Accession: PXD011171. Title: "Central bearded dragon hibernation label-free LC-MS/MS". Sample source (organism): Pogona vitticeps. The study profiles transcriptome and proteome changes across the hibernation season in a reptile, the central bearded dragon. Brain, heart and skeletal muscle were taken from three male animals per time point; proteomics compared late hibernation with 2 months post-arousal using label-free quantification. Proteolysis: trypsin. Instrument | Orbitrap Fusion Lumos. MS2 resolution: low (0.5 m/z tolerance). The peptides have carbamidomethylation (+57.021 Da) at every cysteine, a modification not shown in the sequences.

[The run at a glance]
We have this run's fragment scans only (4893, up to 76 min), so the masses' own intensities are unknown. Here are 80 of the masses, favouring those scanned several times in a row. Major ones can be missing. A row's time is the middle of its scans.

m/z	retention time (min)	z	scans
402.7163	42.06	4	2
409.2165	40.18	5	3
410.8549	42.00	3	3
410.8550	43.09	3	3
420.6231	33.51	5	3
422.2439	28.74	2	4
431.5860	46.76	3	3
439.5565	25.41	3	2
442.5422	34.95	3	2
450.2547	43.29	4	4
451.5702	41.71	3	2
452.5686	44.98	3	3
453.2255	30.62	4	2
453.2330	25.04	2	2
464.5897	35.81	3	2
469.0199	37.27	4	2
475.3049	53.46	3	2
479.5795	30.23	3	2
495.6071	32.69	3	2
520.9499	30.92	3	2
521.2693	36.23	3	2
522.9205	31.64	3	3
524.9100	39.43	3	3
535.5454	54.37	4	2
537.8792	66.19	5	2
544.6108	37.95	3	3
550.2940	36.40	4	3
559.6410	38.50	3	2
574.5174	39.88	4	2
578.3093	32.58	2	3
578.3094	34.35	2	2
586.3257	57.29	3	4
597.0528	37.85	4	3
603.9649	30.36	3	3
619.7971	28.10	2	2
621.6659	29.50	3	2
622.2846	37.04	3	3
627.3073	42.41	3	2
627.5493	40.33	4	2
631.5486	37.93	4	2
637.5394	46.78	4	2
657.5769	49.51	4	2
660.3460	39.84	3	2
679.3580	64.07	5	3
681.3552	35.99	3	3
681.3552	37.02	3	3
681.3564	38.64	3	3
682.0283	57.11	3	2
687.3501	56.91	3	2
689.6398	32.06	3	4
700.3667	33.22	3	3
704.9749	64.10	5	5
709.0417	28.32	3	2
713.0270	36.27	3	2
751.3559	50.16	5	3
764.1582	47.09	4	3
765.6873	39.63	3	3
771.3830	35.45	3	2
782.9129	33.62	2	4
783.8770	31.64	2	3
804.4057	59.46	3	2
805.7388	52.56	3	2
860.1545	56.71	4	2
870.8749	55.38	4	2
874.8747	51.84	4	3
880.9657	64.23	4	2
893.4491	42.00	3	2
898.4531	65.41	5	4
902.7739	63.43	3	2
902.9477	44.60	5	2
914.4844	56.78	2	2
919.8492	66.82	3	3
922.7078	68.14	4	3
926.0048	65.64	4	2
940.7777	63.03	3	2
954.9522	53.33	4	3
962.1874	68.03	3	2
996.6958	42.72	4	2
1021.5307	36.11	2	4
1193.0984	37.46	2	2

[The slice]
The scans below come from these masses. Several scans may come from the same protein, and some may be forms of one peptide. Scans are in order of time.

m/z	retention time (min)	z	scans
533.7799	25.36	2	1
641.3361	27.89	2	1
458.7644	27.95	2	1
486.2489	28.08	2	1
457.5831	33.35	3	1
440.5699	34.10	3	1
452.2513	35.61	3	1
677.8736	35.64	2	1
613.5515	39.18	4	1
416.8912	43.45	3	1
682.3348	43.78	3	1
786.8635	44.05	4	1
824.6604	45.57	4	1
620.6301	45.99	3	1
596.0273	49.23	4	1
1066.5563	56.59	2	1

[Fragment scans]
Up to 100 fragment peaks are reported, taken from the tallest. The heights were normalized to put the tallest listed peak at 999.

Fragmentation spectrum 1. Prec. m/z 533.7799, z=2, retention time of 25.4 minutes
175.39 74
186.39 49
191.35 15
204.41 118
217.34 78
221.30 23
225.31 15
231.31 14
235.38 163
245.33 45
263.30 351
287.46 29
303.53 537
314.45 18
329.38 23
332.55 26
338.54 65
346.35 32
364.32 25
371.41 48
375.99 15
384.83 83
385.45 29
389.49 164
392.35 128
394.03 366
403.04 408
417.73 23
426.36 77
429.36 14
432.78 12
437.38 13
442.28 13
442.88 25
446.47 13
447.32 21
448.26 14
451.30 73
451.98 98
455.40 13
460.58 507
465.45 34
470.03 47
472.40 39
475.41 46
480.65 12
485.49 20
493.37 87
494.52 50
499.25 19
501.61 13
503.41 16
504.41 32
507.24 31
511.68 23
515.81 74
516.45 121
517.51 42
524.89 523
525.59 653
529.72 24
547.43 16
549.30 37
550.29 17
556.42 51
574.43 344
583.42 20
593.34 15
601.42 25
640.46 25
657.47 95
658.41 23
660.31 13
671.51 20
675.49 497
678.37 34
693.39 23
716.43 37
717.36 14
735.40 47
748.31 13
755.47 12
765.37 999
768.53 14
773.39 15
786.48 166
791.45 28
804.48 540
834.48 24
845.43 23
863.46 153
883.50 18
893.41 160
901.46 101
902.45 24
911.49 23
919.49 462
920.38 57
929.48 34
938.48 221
Annotation: 204.41 is y2, 235.38 is a2, 245.33 is b2-H2O, 263.30 is b2, 364.32 is a3, 371.41 is y4-H2O, 389.49 is y4, 392.35 is b3, 403.04 is y8(2+), 460.58 is y9(2+), 465.45 is a4, 475.41 is b4-H2O, 493.37 is b4, 524.89 is precursor-H2O(2+), 574.43 is y6, 657.47 is y7-H2O, 675.49 is y7, 678.37 is b6, 735.40 is b7, 786.48 is y8-H2O, 804.48 is y8, 845.43 is b8-H2O, 863.46 is b8, 901.46 is y9-H2O, 902.45 is y9-H2O isotope, 919.49 is y9
Likeliest peptide: FDETGKGKGK
Chance of being right: 99%

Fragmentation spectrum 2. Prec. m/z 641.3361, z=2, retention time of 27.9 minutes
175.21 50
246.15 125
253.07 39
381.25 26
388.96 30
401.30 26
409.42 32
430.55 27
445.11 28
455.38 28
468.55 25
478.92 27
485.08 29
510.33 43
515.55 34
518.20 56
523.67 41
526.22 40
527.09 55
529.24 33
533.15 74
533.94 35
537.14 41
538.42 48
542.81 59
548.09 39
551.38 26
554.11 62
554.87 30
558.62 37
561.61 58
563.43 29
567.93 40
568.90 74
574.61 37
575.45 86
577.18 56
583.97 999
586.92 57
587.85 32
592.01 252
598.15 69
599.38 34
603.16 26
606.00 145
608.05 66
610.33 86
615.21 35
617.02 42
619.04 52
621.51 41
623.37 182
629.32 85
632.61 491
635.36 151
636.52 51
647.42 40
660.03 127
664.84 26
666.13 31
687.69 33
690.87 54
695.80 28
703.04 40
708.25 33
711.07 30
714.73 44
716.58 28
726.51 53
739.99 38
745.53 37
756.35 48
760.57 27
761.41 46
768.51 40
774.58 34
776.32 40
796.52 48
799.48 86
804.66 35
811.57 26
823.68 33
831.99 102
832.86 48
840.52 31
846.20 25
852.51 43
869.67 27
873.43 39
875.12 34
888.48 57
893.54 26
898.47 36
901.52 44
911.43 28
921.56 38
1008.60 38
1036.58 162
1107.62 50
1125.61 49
Annotation: 175.21 is y1, 246.15 is y2, 253.07 is b2, 381.25 is b3, 583.97 is y9(2+), 632.61 is precursor-H2O(2+), 901.52 is y7, 1036.58 is b8, 1107.62 is b9
Likeliest peptide: DHQKLEREAR
Chance of being right: 90%

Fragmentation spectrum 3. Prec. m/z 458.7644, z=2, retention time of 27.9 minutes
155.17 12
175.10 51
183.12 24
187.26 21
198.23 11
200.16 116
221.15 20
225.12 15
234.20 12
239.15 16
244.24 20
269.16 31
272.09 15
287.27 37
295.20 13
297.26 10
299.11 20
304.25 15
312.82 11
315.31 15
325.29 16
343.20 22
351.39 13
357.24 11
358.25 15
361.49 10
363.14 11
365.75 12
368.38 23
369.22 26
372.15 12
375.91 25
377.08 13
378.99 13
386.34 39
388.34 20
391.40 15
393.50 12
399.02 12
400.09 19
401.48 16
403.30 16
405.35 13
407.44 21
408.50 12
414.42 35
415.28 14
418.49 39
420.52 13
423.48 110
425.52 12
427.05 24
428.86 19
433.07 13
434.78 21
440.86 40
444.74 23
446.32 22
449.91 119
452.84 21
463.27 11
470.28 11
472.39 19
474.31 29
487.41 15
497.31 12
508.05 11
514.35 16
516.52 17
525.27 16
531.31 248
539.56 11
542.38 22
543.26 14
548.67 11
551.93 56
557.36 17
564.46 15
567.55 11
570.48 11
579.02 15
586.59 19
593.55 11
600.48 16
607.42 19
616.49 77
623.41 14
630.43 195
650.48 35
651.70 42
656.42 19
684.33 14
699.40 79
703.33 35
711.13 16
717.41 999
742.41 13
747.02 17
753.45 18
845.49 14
Annotation: 175.10 is y1, 183.12 is b2-NH3, 200.16 is b2, 269.16 is b3-H2O, 287.27 is b3, 368.38 is b4-H2O, 369.22 is b4-NH3, 386.34 is b4, 423.48 is y8(2+), 449.91 is precursor-H2O(2+), 474.31 is y4, 531.31 is y5, 630.43 is y6, 699.40 is y7-H2O, 717.41 is y7
Likeliest peptide: AKSVGAVER
Chance of being right: 99%

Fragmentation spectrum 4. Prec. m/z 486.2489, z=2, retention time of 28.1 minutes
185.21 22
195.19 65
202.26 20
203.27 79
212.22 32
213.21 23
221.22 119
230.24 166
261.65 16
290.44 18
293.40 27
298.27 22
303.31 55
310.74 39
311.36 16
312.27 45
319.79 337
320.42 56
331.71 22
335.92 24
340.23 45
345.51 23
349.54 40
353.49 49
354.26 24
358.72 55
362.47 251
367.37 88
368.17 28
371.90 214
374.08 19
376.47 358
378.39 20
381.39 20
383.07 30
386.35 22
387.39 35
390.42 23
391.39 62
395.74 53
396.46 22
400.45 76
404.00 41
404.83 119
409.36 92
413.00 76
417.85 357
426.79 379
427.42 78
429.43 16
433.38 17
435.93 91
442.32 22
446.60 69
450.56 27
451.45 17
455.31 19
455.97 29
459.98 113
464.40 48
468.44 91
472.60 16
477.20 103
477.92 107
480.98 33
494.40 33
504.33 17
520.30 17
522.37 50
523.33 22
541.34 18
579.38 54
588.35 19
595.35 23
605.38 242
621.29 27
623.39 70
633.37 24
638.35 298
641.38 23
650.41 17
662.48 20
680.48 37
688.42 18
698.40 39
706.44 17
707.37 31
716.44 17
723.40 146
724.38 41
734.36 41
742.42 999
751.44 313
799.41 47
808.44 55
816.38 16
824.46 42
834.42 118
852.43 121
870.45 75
Annotation: 202.26 is a2, 212.22 is b2-H2O, 221.22 is y2, 230.24 is b2, 319.79 is b5(2+), 367.37 is b3 or b6-H2O(2+), 371.90 is y6(2+), 376.47 is b6(2+), 426.79 is b7(2+) or y7-H2O(2+), 435.93 is y7(2+), 477.20 is precursor-H2O(2+), 523.33 is b4, 605.38 is y5, 621.29 is b5-NH3, 638.35 is b5, 723.40 is a6, 742.42 is y6, 751.44 is b6, 834.42 is b7-H2O, 852.43 is b7, 870.45 is y7
Likeliest peptide: TQHRDITT
Chance of being right: 99%

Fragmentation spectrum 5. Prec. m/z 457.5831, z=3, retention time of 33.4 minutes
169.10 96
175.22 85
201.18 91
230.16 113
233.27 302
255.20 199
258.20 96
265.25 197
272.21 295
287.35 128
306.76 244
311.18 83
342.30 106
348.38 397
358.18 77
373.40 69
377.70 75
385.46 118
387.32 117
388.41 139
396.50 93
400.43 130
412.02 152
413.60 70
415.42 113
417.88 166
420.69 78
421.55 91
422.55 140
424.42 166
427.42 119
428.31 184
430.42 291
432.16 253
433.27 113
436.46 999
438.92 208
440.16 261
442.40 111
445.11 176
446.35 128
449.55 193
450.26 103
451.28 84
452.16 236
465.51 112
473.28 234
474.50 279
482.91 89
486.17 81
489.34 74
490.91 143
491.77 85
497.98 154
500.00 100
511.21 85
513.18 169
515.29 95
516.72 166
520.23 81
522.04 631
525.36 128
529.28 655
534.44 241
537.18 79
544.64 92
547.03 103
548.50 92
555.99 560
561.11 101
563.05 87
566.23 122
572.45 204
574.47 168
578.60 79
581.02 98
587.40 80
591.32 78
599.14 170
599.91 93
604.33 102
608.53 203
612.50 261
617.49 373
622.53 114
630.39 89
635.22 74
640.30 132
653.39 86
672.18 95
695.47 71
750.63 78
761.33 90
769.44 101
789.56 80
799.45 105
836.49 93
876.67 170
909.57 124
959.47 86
Annotation: 233.27 is a2, 388.41 is y3, 438.92 is y8(2+), 474.50 is y9(2+), 555.99 is y10(2+), 574.47 is y5, 612.50 is y11(2+), 789.56 is y7
Likeliest peptide: M[+15.9949]IYASSKDALKK
Chance of being right: 50%
Alternatives: M[+15.9949]IYASSKDAIKK 50%
Mass alone cannot separate the I and L versions.

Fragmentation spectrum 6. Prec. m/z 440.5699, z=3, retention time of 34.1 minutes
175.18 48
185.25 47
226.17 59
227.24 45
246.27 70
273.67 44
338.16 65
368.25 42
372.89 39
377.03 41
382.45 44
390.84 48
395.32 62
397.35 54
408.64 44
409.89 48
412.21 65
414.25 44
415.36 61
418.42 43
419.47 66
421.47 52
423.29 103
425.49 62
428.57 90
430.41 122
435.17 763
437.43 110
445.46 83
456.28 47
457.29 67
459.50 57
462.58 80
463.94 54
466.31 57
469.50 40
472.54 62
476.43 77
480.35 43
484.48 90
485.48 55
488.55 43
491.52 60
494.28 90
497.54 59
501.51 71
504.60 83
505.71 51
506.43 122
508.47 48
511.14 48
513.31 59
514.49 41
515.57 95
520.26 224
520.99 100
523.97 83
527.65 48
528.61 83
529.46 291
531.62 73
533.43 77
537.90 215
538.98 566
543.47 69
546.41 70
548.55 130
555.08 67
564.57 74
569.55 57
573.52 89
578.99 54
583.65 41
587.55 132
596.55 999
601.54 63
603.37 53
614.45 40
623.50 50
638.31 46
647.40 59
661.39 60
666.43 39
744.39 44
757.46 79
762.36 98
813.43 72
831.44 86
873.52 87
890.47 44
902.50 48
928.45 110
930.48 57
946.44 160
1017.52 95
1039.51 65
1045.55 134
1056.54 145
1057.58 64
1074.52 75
Annotation: 246.27 is y2, 430.41 is y4, 494.28 is b8(2+), 537.90 is b9(2+), 538.98 is y9(2+), 587.55 is b10(2+) or y10-H2O(2+), 596.55 is y10(2+), 757.46 is y7, 890.47 is b7, 1056.54 is b9-H2O, 1057.58 is b9-H2O isotope, 1074.52 is b9
Likeliest peptide: KDYRPETPSVK
Chance of being right: 99%

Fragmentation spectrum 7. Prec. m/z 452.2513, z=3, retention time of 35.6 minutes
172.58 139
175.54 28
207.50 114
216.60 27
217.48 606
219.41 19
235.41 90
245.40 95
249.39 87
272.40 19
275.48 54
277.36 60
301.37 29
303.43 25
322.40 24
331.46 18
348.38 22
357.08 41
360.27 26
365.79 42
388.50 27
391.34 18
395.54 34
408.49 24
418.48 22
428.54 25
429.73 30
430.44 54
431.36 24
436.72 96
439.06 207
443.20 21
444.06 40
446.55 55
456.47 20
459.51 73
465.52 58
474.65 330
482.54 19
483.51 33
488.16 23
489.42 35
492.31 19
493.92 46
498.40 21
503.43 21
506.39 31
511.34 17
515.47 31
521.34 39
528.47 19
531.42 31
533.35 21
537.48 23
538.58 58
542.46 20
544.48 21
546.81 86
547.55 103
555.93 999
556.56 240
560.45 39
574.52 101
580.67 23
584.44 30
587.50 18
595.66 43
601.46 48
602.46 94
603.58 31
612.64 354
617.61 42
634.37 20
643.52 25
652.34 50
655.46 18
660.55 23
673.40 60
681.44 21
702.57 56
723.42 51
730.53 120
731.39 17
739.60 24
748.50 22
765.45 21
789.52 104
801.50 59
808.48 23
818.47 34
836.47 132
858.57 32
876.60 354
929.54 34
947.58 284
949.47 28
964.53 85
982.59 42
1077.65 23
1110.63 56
Annotation: 217.48 is a2, 245.40 is b2, 388.50 is y3, 395.54 is y7(2+), 439.06 is y8(2+), 459.51 is y4, 474.65 is y9(2+), 546.81 is y10-H2O(2+), 555.93 is y10(2+), 574.52 is y5, 612.64 is y11(2+), 702.57 is y6, 789.52 is y7, 876.60 is y8, 947.58 is y9, 1110.63 is y10
Likeliest peptide: MIYASSKDALKK
Chance of being right: 50%
Alternatives: MIYASSKDAIKK 50%
Mass alone cannot separate the I and L versions.

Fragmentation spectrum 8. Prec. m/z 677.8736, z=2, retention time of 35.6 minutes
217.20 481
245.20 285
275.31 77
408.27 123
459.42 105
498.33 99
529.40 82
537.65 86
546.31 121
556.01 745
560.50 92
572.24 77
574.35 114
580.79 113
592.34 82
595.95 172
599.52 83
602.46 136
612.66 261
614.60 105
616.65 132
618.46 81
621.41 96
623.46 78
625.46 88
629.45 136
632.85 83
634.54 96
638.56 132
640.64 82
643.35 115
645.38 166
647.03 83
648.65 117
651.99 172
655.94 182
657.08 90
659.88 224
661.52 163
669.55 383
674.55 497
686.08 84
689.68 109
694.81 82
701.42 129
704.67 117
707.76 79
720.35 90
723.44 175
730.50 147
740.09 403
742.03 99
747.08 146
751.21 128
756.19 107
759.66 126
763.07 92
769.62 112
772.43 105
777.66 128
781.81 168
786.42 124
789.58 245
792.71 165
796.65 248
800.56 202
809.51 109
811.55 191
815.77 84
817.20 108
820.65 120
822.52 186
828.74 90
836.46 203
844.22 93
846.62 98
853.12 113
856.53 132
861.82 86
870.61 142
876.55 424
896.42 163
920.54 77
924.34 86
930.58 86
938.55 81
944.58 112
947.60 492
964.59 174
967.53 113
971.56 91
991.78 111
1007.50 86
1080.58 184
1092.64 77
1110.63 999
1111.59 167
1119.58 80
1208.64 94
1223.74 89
Annotation: 217.20 is a2, 245.20 is b2, 275.31 is y2, 408.27 is b3, 459.42 is y4, 556.01 is y10(2+), 574.35 is y5, 789.58 is y7, 876.55 is y8, 896.42 is b8, 930.58 is y9-NH3, 947.60 is y9, 967.53 is b9, 1080.58 is b10, 1092.64 is y10-H2O, 1110.63 is y10, 1111.59 is y10 isotope, 1208.64 is b11, 1223.74 is y11
Likeliest peptide: MIYASSKDALKK
Chance of being right: 50%
Alternatives: MIYASSKDAIKK 50%
Mass alone cannot separate the I and L versions.

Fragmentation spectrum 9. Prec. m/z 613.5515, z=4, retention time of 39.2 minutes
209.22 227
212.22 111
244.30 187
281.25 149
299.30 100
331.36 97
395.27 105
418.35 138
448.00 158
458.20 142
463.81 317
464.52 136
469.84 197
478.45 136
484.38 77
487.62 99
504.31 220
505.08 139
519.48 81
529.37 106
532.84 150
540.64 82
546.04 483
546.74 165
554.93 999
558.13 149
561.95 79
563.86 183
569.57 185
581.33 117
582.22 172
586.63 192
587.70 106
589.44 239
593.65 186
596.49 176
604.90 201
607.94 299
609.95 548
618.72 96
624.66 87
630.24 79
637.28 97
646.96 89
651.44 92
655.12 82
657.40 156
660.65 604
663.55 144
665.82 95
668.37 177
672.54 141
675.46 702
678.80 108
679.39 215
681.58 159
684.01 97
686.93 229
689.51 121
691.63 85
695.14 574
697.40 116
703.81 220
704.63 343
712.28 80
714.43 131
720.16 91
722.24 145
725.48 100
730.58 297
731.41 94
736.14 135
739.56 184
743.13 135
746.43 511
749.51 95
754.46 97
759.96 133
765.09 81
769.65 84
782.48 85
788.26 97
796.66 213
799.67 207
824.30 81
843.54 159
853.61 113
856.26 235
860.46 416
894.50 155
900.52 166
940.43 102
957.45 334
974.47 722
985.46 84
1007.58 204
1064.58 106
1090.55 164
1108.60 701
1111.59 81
Annotation: 209.22 is b2, 244.30 is y2, 331.36 is y3, 395.27 is b4, 418.35 is y4, 448.00 is b8(2+), 504.31 is b9(2+), 554.93 is b10(2+), 657.40 is y6-H2O, 660.65 is b12(2+), 672.54 is y13(2+), 675.46 is y6, 695.14 is b13-H2O(2+), 703.81 is b13(2+), 739.56 is b14(2+), 746.43 is y7, 796.66 is b15(2+), 853.61 is b16(2+), 860.46 is y8, 894.50 is b8, 900.52 is y17(2+), 957.45 is y9-NH3, 974.47 is y9, 1007.58 is b9, 1108.60 is b10
Likeliest peptide: AHADTRIELTPNSANNAEQSSPK
Chance of being right: 99%

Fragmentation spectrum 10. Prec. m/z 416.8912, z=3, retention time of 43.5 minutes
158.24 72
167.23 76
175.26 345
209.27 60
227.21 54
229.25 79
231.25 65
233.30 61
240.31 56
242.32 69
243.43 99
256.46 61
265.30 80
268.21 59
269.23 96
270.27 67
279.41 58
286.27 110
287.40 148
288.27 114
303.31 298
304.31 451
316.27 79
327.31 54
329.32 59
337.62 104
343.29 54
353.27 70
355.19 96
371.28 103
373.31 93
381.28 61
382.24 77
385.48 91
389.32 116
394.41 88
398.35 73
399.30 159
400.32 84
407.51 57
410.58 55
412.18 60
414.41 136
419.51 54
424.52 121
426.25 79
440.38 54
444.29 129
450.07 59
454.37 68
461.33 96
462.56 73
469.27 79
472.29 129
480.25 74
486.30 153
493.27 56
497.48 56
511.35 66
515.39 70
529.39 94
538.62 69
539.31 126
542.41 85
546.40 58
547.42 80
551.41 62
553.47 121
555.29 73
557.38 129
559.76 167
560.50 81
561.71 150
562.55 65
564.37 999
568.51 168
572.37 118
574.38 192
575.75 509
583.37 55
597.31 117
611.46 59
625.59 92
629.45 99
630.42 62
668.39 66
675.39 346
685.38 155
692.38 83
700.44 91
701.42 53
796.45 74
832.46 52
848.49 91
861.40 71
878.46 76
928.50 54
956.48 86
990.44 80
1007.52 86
Annotation: 175.26 is y1, 242.32 is b2, 279.41 is b5(2+), 304.31 is y2, 353.27 is b3-H2O, 371.28 is b3, 382.24 is y6(2+), 399.30 is y3-H2O, 469.27 is b4-NH3, 486.30 is b4, 539.31 is b5-H2O, 546.40 is y4-H2O, 557.38 is b5, 564.37 is y4, 568.51 is y9(2+), 675.39 is y5-NH3, 685.38 is b6, 692.38 is y5, 832.46 is b7, 878.46 is y7, 1007.52 is y8
Likeliest peptide: IKEDAQFLER
Chance of being right: 99%

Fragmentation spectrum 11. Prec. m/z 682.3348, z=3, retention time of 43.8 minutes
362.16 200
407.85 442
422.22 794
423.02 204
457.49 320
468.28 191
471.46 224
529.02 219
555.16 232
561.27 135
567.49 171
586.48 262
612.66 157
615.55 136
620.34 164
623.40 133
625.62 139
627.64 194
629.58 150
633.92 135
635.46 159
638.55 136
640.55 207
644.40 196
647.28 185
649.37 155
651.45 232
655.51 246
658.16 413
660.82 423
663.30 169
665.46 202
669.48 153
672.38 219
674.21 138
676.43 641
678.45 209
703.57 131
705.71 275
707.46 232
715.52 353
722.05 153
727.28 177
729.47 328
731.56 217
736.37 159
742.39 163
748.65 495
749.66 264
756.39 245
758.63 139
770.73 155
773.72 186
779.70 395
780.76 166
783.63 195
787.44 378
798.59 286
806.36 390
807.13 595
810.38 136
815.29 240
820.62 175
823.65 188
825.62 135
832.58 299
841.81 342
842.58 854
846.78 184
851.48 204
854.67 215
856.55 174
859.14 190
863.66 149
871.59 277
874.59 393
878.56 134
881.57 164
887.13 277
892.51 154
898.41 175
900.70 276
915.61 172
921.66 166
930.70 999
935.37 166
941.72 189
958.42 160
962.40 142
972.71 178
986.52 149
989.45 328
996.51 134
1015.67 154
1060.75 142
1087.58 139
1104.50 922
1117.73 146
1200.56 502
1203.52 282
Annotation: 422.22 is b8(2+), 468.28 is y4, 471.46 is b9(2+), 529.02 is b10(2+), 567.49 is y5, 586.48 is b11(2+), 676.43 is precursor-H2O(3+), 729.47 is b7, 787.44 is y7, 842.58 is b8, 874.59 is y8, 887.13 is y16(2+), 930.70 is y17(2+), 989.45 is y9, 1104.50 is y10, 1203.52 is y11
Likeliest peptide: GKSGRENIVDDSGYVSAYK
Chance of being right: 99%

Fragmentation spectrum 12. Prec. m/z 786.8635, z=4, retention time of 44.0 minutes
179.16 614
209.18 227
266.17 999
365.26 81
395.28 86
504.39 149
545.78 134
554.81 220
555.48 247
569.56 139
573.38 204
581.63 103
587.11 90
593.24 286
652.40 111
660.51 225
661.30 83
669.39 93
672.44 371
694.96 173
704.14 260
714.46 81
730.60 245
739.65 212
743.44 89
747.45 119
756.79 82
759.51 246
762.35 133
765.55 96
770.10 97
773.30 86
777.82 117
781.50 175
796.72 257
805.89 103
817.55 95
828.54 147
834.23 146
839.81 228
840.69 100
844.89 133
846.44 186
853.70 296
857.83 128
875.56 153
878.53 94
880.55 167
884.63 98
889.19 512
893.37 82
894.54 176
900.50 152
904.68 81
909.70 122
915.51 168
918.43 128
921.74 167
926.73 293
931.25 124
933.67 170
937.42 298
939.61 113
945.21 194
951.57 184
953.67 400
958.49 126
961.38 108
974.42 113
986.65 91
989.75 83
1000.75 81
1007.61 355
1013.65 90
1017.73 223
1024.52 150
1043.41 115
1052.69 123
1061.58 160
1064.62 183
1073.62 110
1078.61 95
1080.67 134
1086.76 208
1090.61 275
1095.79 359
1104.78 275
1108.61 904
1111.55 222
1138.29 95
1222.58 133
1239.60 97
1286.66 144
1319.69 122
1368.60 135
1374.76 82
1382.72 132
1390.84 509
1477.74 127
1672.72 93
Compared with scan 9, the neutral mass is about 693.25 Da heavier. The peaks in common include that scan's b9, b9(2+), b10, b12(2+), b13(2+), b14(2+), b15(2+) and b16(2+). Shifted by that mass: scan 9's y2 to 937.42 (y8 here), y3 to 1024.52 (y9 here), y4 to 1111.55 (y10 here), y6 to 1368.60 (y12 here).
Annotation: 179.16 is y1, 209.18 is b2, 266.17 is y2, 365.26 is y3, 395.28 is b4, 504.39 is b9(2+), 652.40 is b6, 660.51 is b12(2+), 704.14 is b13(2+), 730.60 is b14-H2O(2+), 739.65 is b14(2+), 747.45 is b7-H2O, 765.55 is b7, 796.72 is b15(2+), 853.70 is b16(2+), 889.19 is b17(2+), 894.54 is b8, 937.42 is y8, 953.67 is b18(2+), 1007.61 is b9, 1017.73 is b19(2+), 1024.52 is y9, 1080.67 is a10, 1090.61 is b10-H2O, 1095.79 is b21-H2O(2+), 1104.78 is b21(2+), 1108.61 is b10, 1111.55 is y10, 1222.58 is y11-NH3, 1239.60 is y11, 1319.69 is b12, 1368.60 is y12, 1390.84 is b26(2+), 1477.74 is b14
Likeliest peptide: AHADTRIELTPNSANNAEQSSPKSMEVSC
Chance of being right: 99%

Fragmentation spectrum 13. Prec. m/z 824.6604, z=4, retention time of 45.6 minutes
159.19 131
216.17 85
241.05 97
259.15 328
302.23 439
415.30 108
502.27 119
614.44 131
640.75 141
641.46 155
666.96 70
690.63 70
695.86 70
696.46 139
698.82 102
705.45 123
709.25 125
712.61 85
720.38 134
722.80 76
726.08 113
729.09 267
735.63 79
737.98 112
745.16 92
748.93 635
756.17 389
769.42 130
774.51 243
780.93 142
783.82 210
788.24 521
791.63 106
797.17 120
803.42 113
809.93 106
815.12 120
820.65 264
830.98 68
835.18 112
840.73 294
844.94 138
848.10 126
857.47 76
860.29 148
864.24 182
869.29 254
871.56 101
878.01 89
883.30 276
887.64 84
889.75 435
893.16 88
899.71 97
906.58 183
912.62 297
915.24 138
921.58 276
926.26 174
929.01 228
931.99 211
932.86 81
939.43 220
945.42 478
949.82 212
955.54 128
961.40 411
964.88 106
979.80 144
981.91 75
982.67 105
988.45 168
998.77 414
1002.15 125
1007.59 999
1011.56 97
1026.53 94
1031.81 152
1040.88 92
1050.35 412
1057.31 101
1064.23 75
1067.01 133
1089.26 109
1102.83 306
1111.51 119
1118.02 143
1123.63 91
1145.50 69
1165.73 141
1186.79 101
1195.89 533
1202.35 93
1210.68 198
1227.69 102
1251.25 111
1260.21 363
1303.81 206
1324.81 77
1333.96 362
Annotation: none
Likeliest peptide: none found

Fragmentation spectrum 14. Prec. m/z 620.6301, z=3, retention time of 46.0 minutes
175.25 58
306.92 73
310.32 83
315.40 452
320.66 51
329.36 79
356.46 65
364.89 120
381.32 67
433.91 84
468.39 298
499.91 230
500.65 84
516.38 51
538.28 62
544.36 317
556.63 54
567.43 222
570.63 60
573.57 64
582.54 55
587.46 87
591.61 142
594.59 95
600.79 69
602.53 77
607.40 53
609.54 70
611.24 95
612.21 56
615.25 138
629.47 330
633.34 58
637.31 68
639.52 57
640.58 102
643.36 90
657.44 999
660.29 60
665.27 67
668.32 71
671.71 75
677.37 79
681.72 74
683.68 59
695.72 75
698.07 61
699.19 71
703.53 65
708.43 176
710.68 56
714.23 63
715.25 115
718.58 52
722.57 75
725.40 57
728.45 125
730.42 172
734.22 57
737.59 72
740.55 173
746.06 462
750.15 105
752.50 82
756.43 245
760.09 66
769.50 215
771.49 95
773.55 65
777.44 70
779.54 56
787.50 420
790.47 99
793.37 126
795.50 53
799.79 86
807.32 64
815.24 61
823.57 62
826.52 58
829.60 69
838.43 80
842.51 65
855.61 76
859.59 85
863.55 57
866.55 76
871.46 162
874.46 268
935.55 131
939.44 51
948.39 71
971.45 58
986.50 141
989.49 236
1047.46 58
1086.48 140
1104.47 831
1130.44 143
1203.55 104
Against scan 11, the neutral mass is about 185.11 Da lighter. Recurring here: that scan's y4, y5, y7, y8, y9, y10 and y11. Shifted by that mass: scan 11's b7 to 544.36 (b5 here), b8 to 657.44 (b6 here).
Annotation: 310.32 is y2, 381.32 is y3, 468.39 is y4, 544.36 is b5, 567.43 is y5, 602.53 is y11(2+), 629.47 is a6, 657.44 is b6, 728.45 is a7, 730.42 is y6, 740.55 is b14(2+), 756.43 is b7, 769.50 is y7-H2O, 771.49 is y14-H2O(2+), 787.50 is y7, 871.46 is b8, 874.46 is y8, 986.50 is b9, 989.49 is y9, 1104.47 is y10, 1130.44 is b11, 1203.55 is y11
Likeliest peptide: SGRENIVDDSGYVSAYK
Chance of being right: 99%

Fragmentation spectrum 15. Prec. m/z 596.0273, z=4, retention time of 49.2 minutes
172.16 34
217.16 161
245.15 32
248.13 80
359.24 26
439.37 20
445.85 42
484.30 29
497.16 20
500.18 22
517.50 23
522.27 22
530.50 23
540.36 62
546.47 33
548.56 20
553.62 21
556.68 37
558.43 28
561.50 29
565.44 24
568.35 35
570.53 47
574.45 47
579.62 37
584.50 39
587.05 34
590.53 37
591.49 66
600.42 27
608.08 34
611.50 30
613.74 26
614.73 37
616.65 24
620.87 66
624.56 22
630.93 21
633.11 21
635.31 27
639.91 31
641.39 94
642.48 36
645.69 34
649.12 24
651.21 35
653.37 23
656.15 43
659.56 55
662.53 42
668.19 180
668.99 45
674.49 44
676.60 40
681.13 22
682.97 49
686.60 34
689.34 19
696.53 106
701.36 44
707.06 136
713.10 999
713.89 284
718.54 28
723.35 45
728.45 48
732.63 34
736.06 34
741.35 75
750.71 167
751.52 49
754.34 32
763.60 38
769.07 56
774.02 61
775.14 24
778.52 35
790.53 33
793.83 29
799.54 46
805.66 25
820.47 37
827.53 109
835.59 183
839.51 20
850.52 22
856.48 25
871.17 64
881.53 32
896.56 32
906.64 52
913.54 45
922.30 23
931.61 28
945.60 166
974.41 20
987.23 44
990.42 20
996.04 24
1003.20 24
Annotation: 217.16 is a2, 245.15 is b2, 248.13 is y2, 359.24 is y3-H2O, 540.36 is y4, 641.39 is y5, 642.48 is y5 isotope, 696.53 is b11(2+), 713.10 is y17(3+), 728.45 is b6, 750.71 is y18(3+), 827.53 is y7 or y13(2+), 835.59 is b13(2+), 990.42 is y8
Likeliest peptide: MLPDRDCRYALYDATYETK
Chance of being right: 99%

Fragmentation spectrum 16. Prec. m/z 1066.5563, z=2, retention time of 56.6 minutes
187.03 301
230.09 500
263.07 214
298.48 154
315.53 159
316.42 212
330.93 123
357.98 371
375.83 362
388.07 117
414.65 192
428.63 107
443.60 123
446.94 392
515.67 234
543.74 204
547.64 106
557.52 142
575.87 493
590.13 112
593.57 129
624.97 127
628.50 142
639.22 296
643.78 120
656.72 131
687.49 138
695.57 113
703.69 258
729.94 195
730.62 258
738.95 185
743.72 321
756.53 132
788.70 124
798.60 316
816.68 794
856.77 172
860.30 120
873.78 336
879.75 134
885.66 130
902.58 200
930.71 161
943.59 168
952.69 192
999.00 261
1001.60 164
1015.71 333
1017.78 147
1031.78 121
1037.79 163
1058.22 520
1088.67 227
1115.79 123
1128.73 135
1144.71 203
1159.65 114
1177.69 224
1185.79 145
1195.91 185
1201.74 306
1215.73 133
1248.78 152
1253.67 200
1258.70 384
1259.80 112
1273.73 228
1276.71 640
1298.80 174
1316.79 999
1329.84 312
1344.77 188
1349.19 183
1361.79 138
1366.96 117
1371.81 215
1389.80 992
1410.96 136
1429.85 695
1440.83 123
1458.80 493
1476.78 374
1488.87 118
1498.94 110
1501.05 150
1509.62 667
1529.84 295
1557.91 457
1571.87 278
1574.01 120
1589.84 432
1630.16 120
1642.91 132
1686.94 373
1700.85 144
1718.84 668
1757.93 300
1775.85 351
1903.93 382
Annotation: 695.57 is b13(2+), 738.95 is b14(2+), 816.68 is b7, 902.58 is a9, 952.69 is b18(2+), 1115.79 is y10, 1159.65 is b11-H2O, 1177.69 is b11, 1258.70 is b12-H2O, 1276.71 is b12, 1316.79 is y13, 1361.79 is a13, 1371.81 is b13-H2O, 1389.80 is b13, 1429.85 is y14, 1458.80 is b14-H2O, 1476.78 is b14, 1557.91 is y15, 1571.87 is b15-H2O, 1589.84 is b15, 1686.94 is y16, 1700.85 is b16-H2O, 1718.84 is b16, 1757.93 is y17, 1775.85 is b17, 1903.93 is b18
Likeliest peptide: CTLAEKLGGSCVISLEGKPL
Chance of being right: 99%

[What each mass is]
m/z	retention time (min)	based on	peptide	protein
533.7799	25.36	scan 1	FDETGKGKGK	TPPP3
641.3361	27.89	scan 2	DHQKLEREAR	CAMK2A
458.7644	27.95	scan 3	AKSVGAVER	TPPP3
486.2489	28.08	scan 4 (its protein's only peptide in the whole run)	TQHRDITT	SNX27 (rests on one peptide)
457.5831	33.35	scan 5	M[+15.9949]IYASSKDALKK (I or L uncertain)	CFL1
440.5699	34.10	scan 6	KDYRPETPSVK	PSD3
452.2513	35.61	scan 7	MIYASSKDALKK (I or L uncertain)	CFL1
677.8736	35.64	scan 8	MIYASSKDALKK (I or L uncertain)	CFL1
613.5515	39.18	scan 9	AHADTRIELTPNSANNAEQSSPK	NDRG1
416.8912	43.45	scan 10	IKEDAQFLER	PSD3
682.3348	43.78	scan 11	GKSGRENIVDDSGYVSAYK	TPPP3
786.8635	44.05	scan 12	AHADTRIELTPNSANNAEQSSPKSMEVSC	NDRG1
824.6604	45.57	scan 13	unassigned	-
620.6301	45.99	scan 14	SGRENIVDDSGYVSAYK	TPPP3
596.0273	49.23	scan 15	MLPDRDCRYALYDATYETK	CFL1
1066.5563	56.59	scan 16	CTLAEKLGGSCVISLEGKPL	CFL1

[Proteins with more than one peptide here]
- Scans 1, 3, 11 and 14: 4 peptides of Tubulin polymerization-promoting protein family member 3 (TPPP3, A0ABM5ETQ8). These scans cover residues 130-138 and 153-179 of its 190 residues.
- Scans 5, 7, 8, 15 and 16: 3 peptides of Cofilin-1 (CFL1, A0ABM5F4G7). These scans cover residues 74-92, 115-126 and 147-166 of its 166 residues.
- Scans 6 and 10: 2 peptides of PH and SEC7 domain-containing protein 3 isoform X1 (PSD3, A0A6J0U8K8). These scans cover residues 462-471 and 999-1009 of its 1013 residues.
- Scans 9 and 12: 2 peptides of Protein NDRG1 isoform X1 (NDRG1, A0ABM5GCS0). These scans cover residues 387-415 of its 415 residues.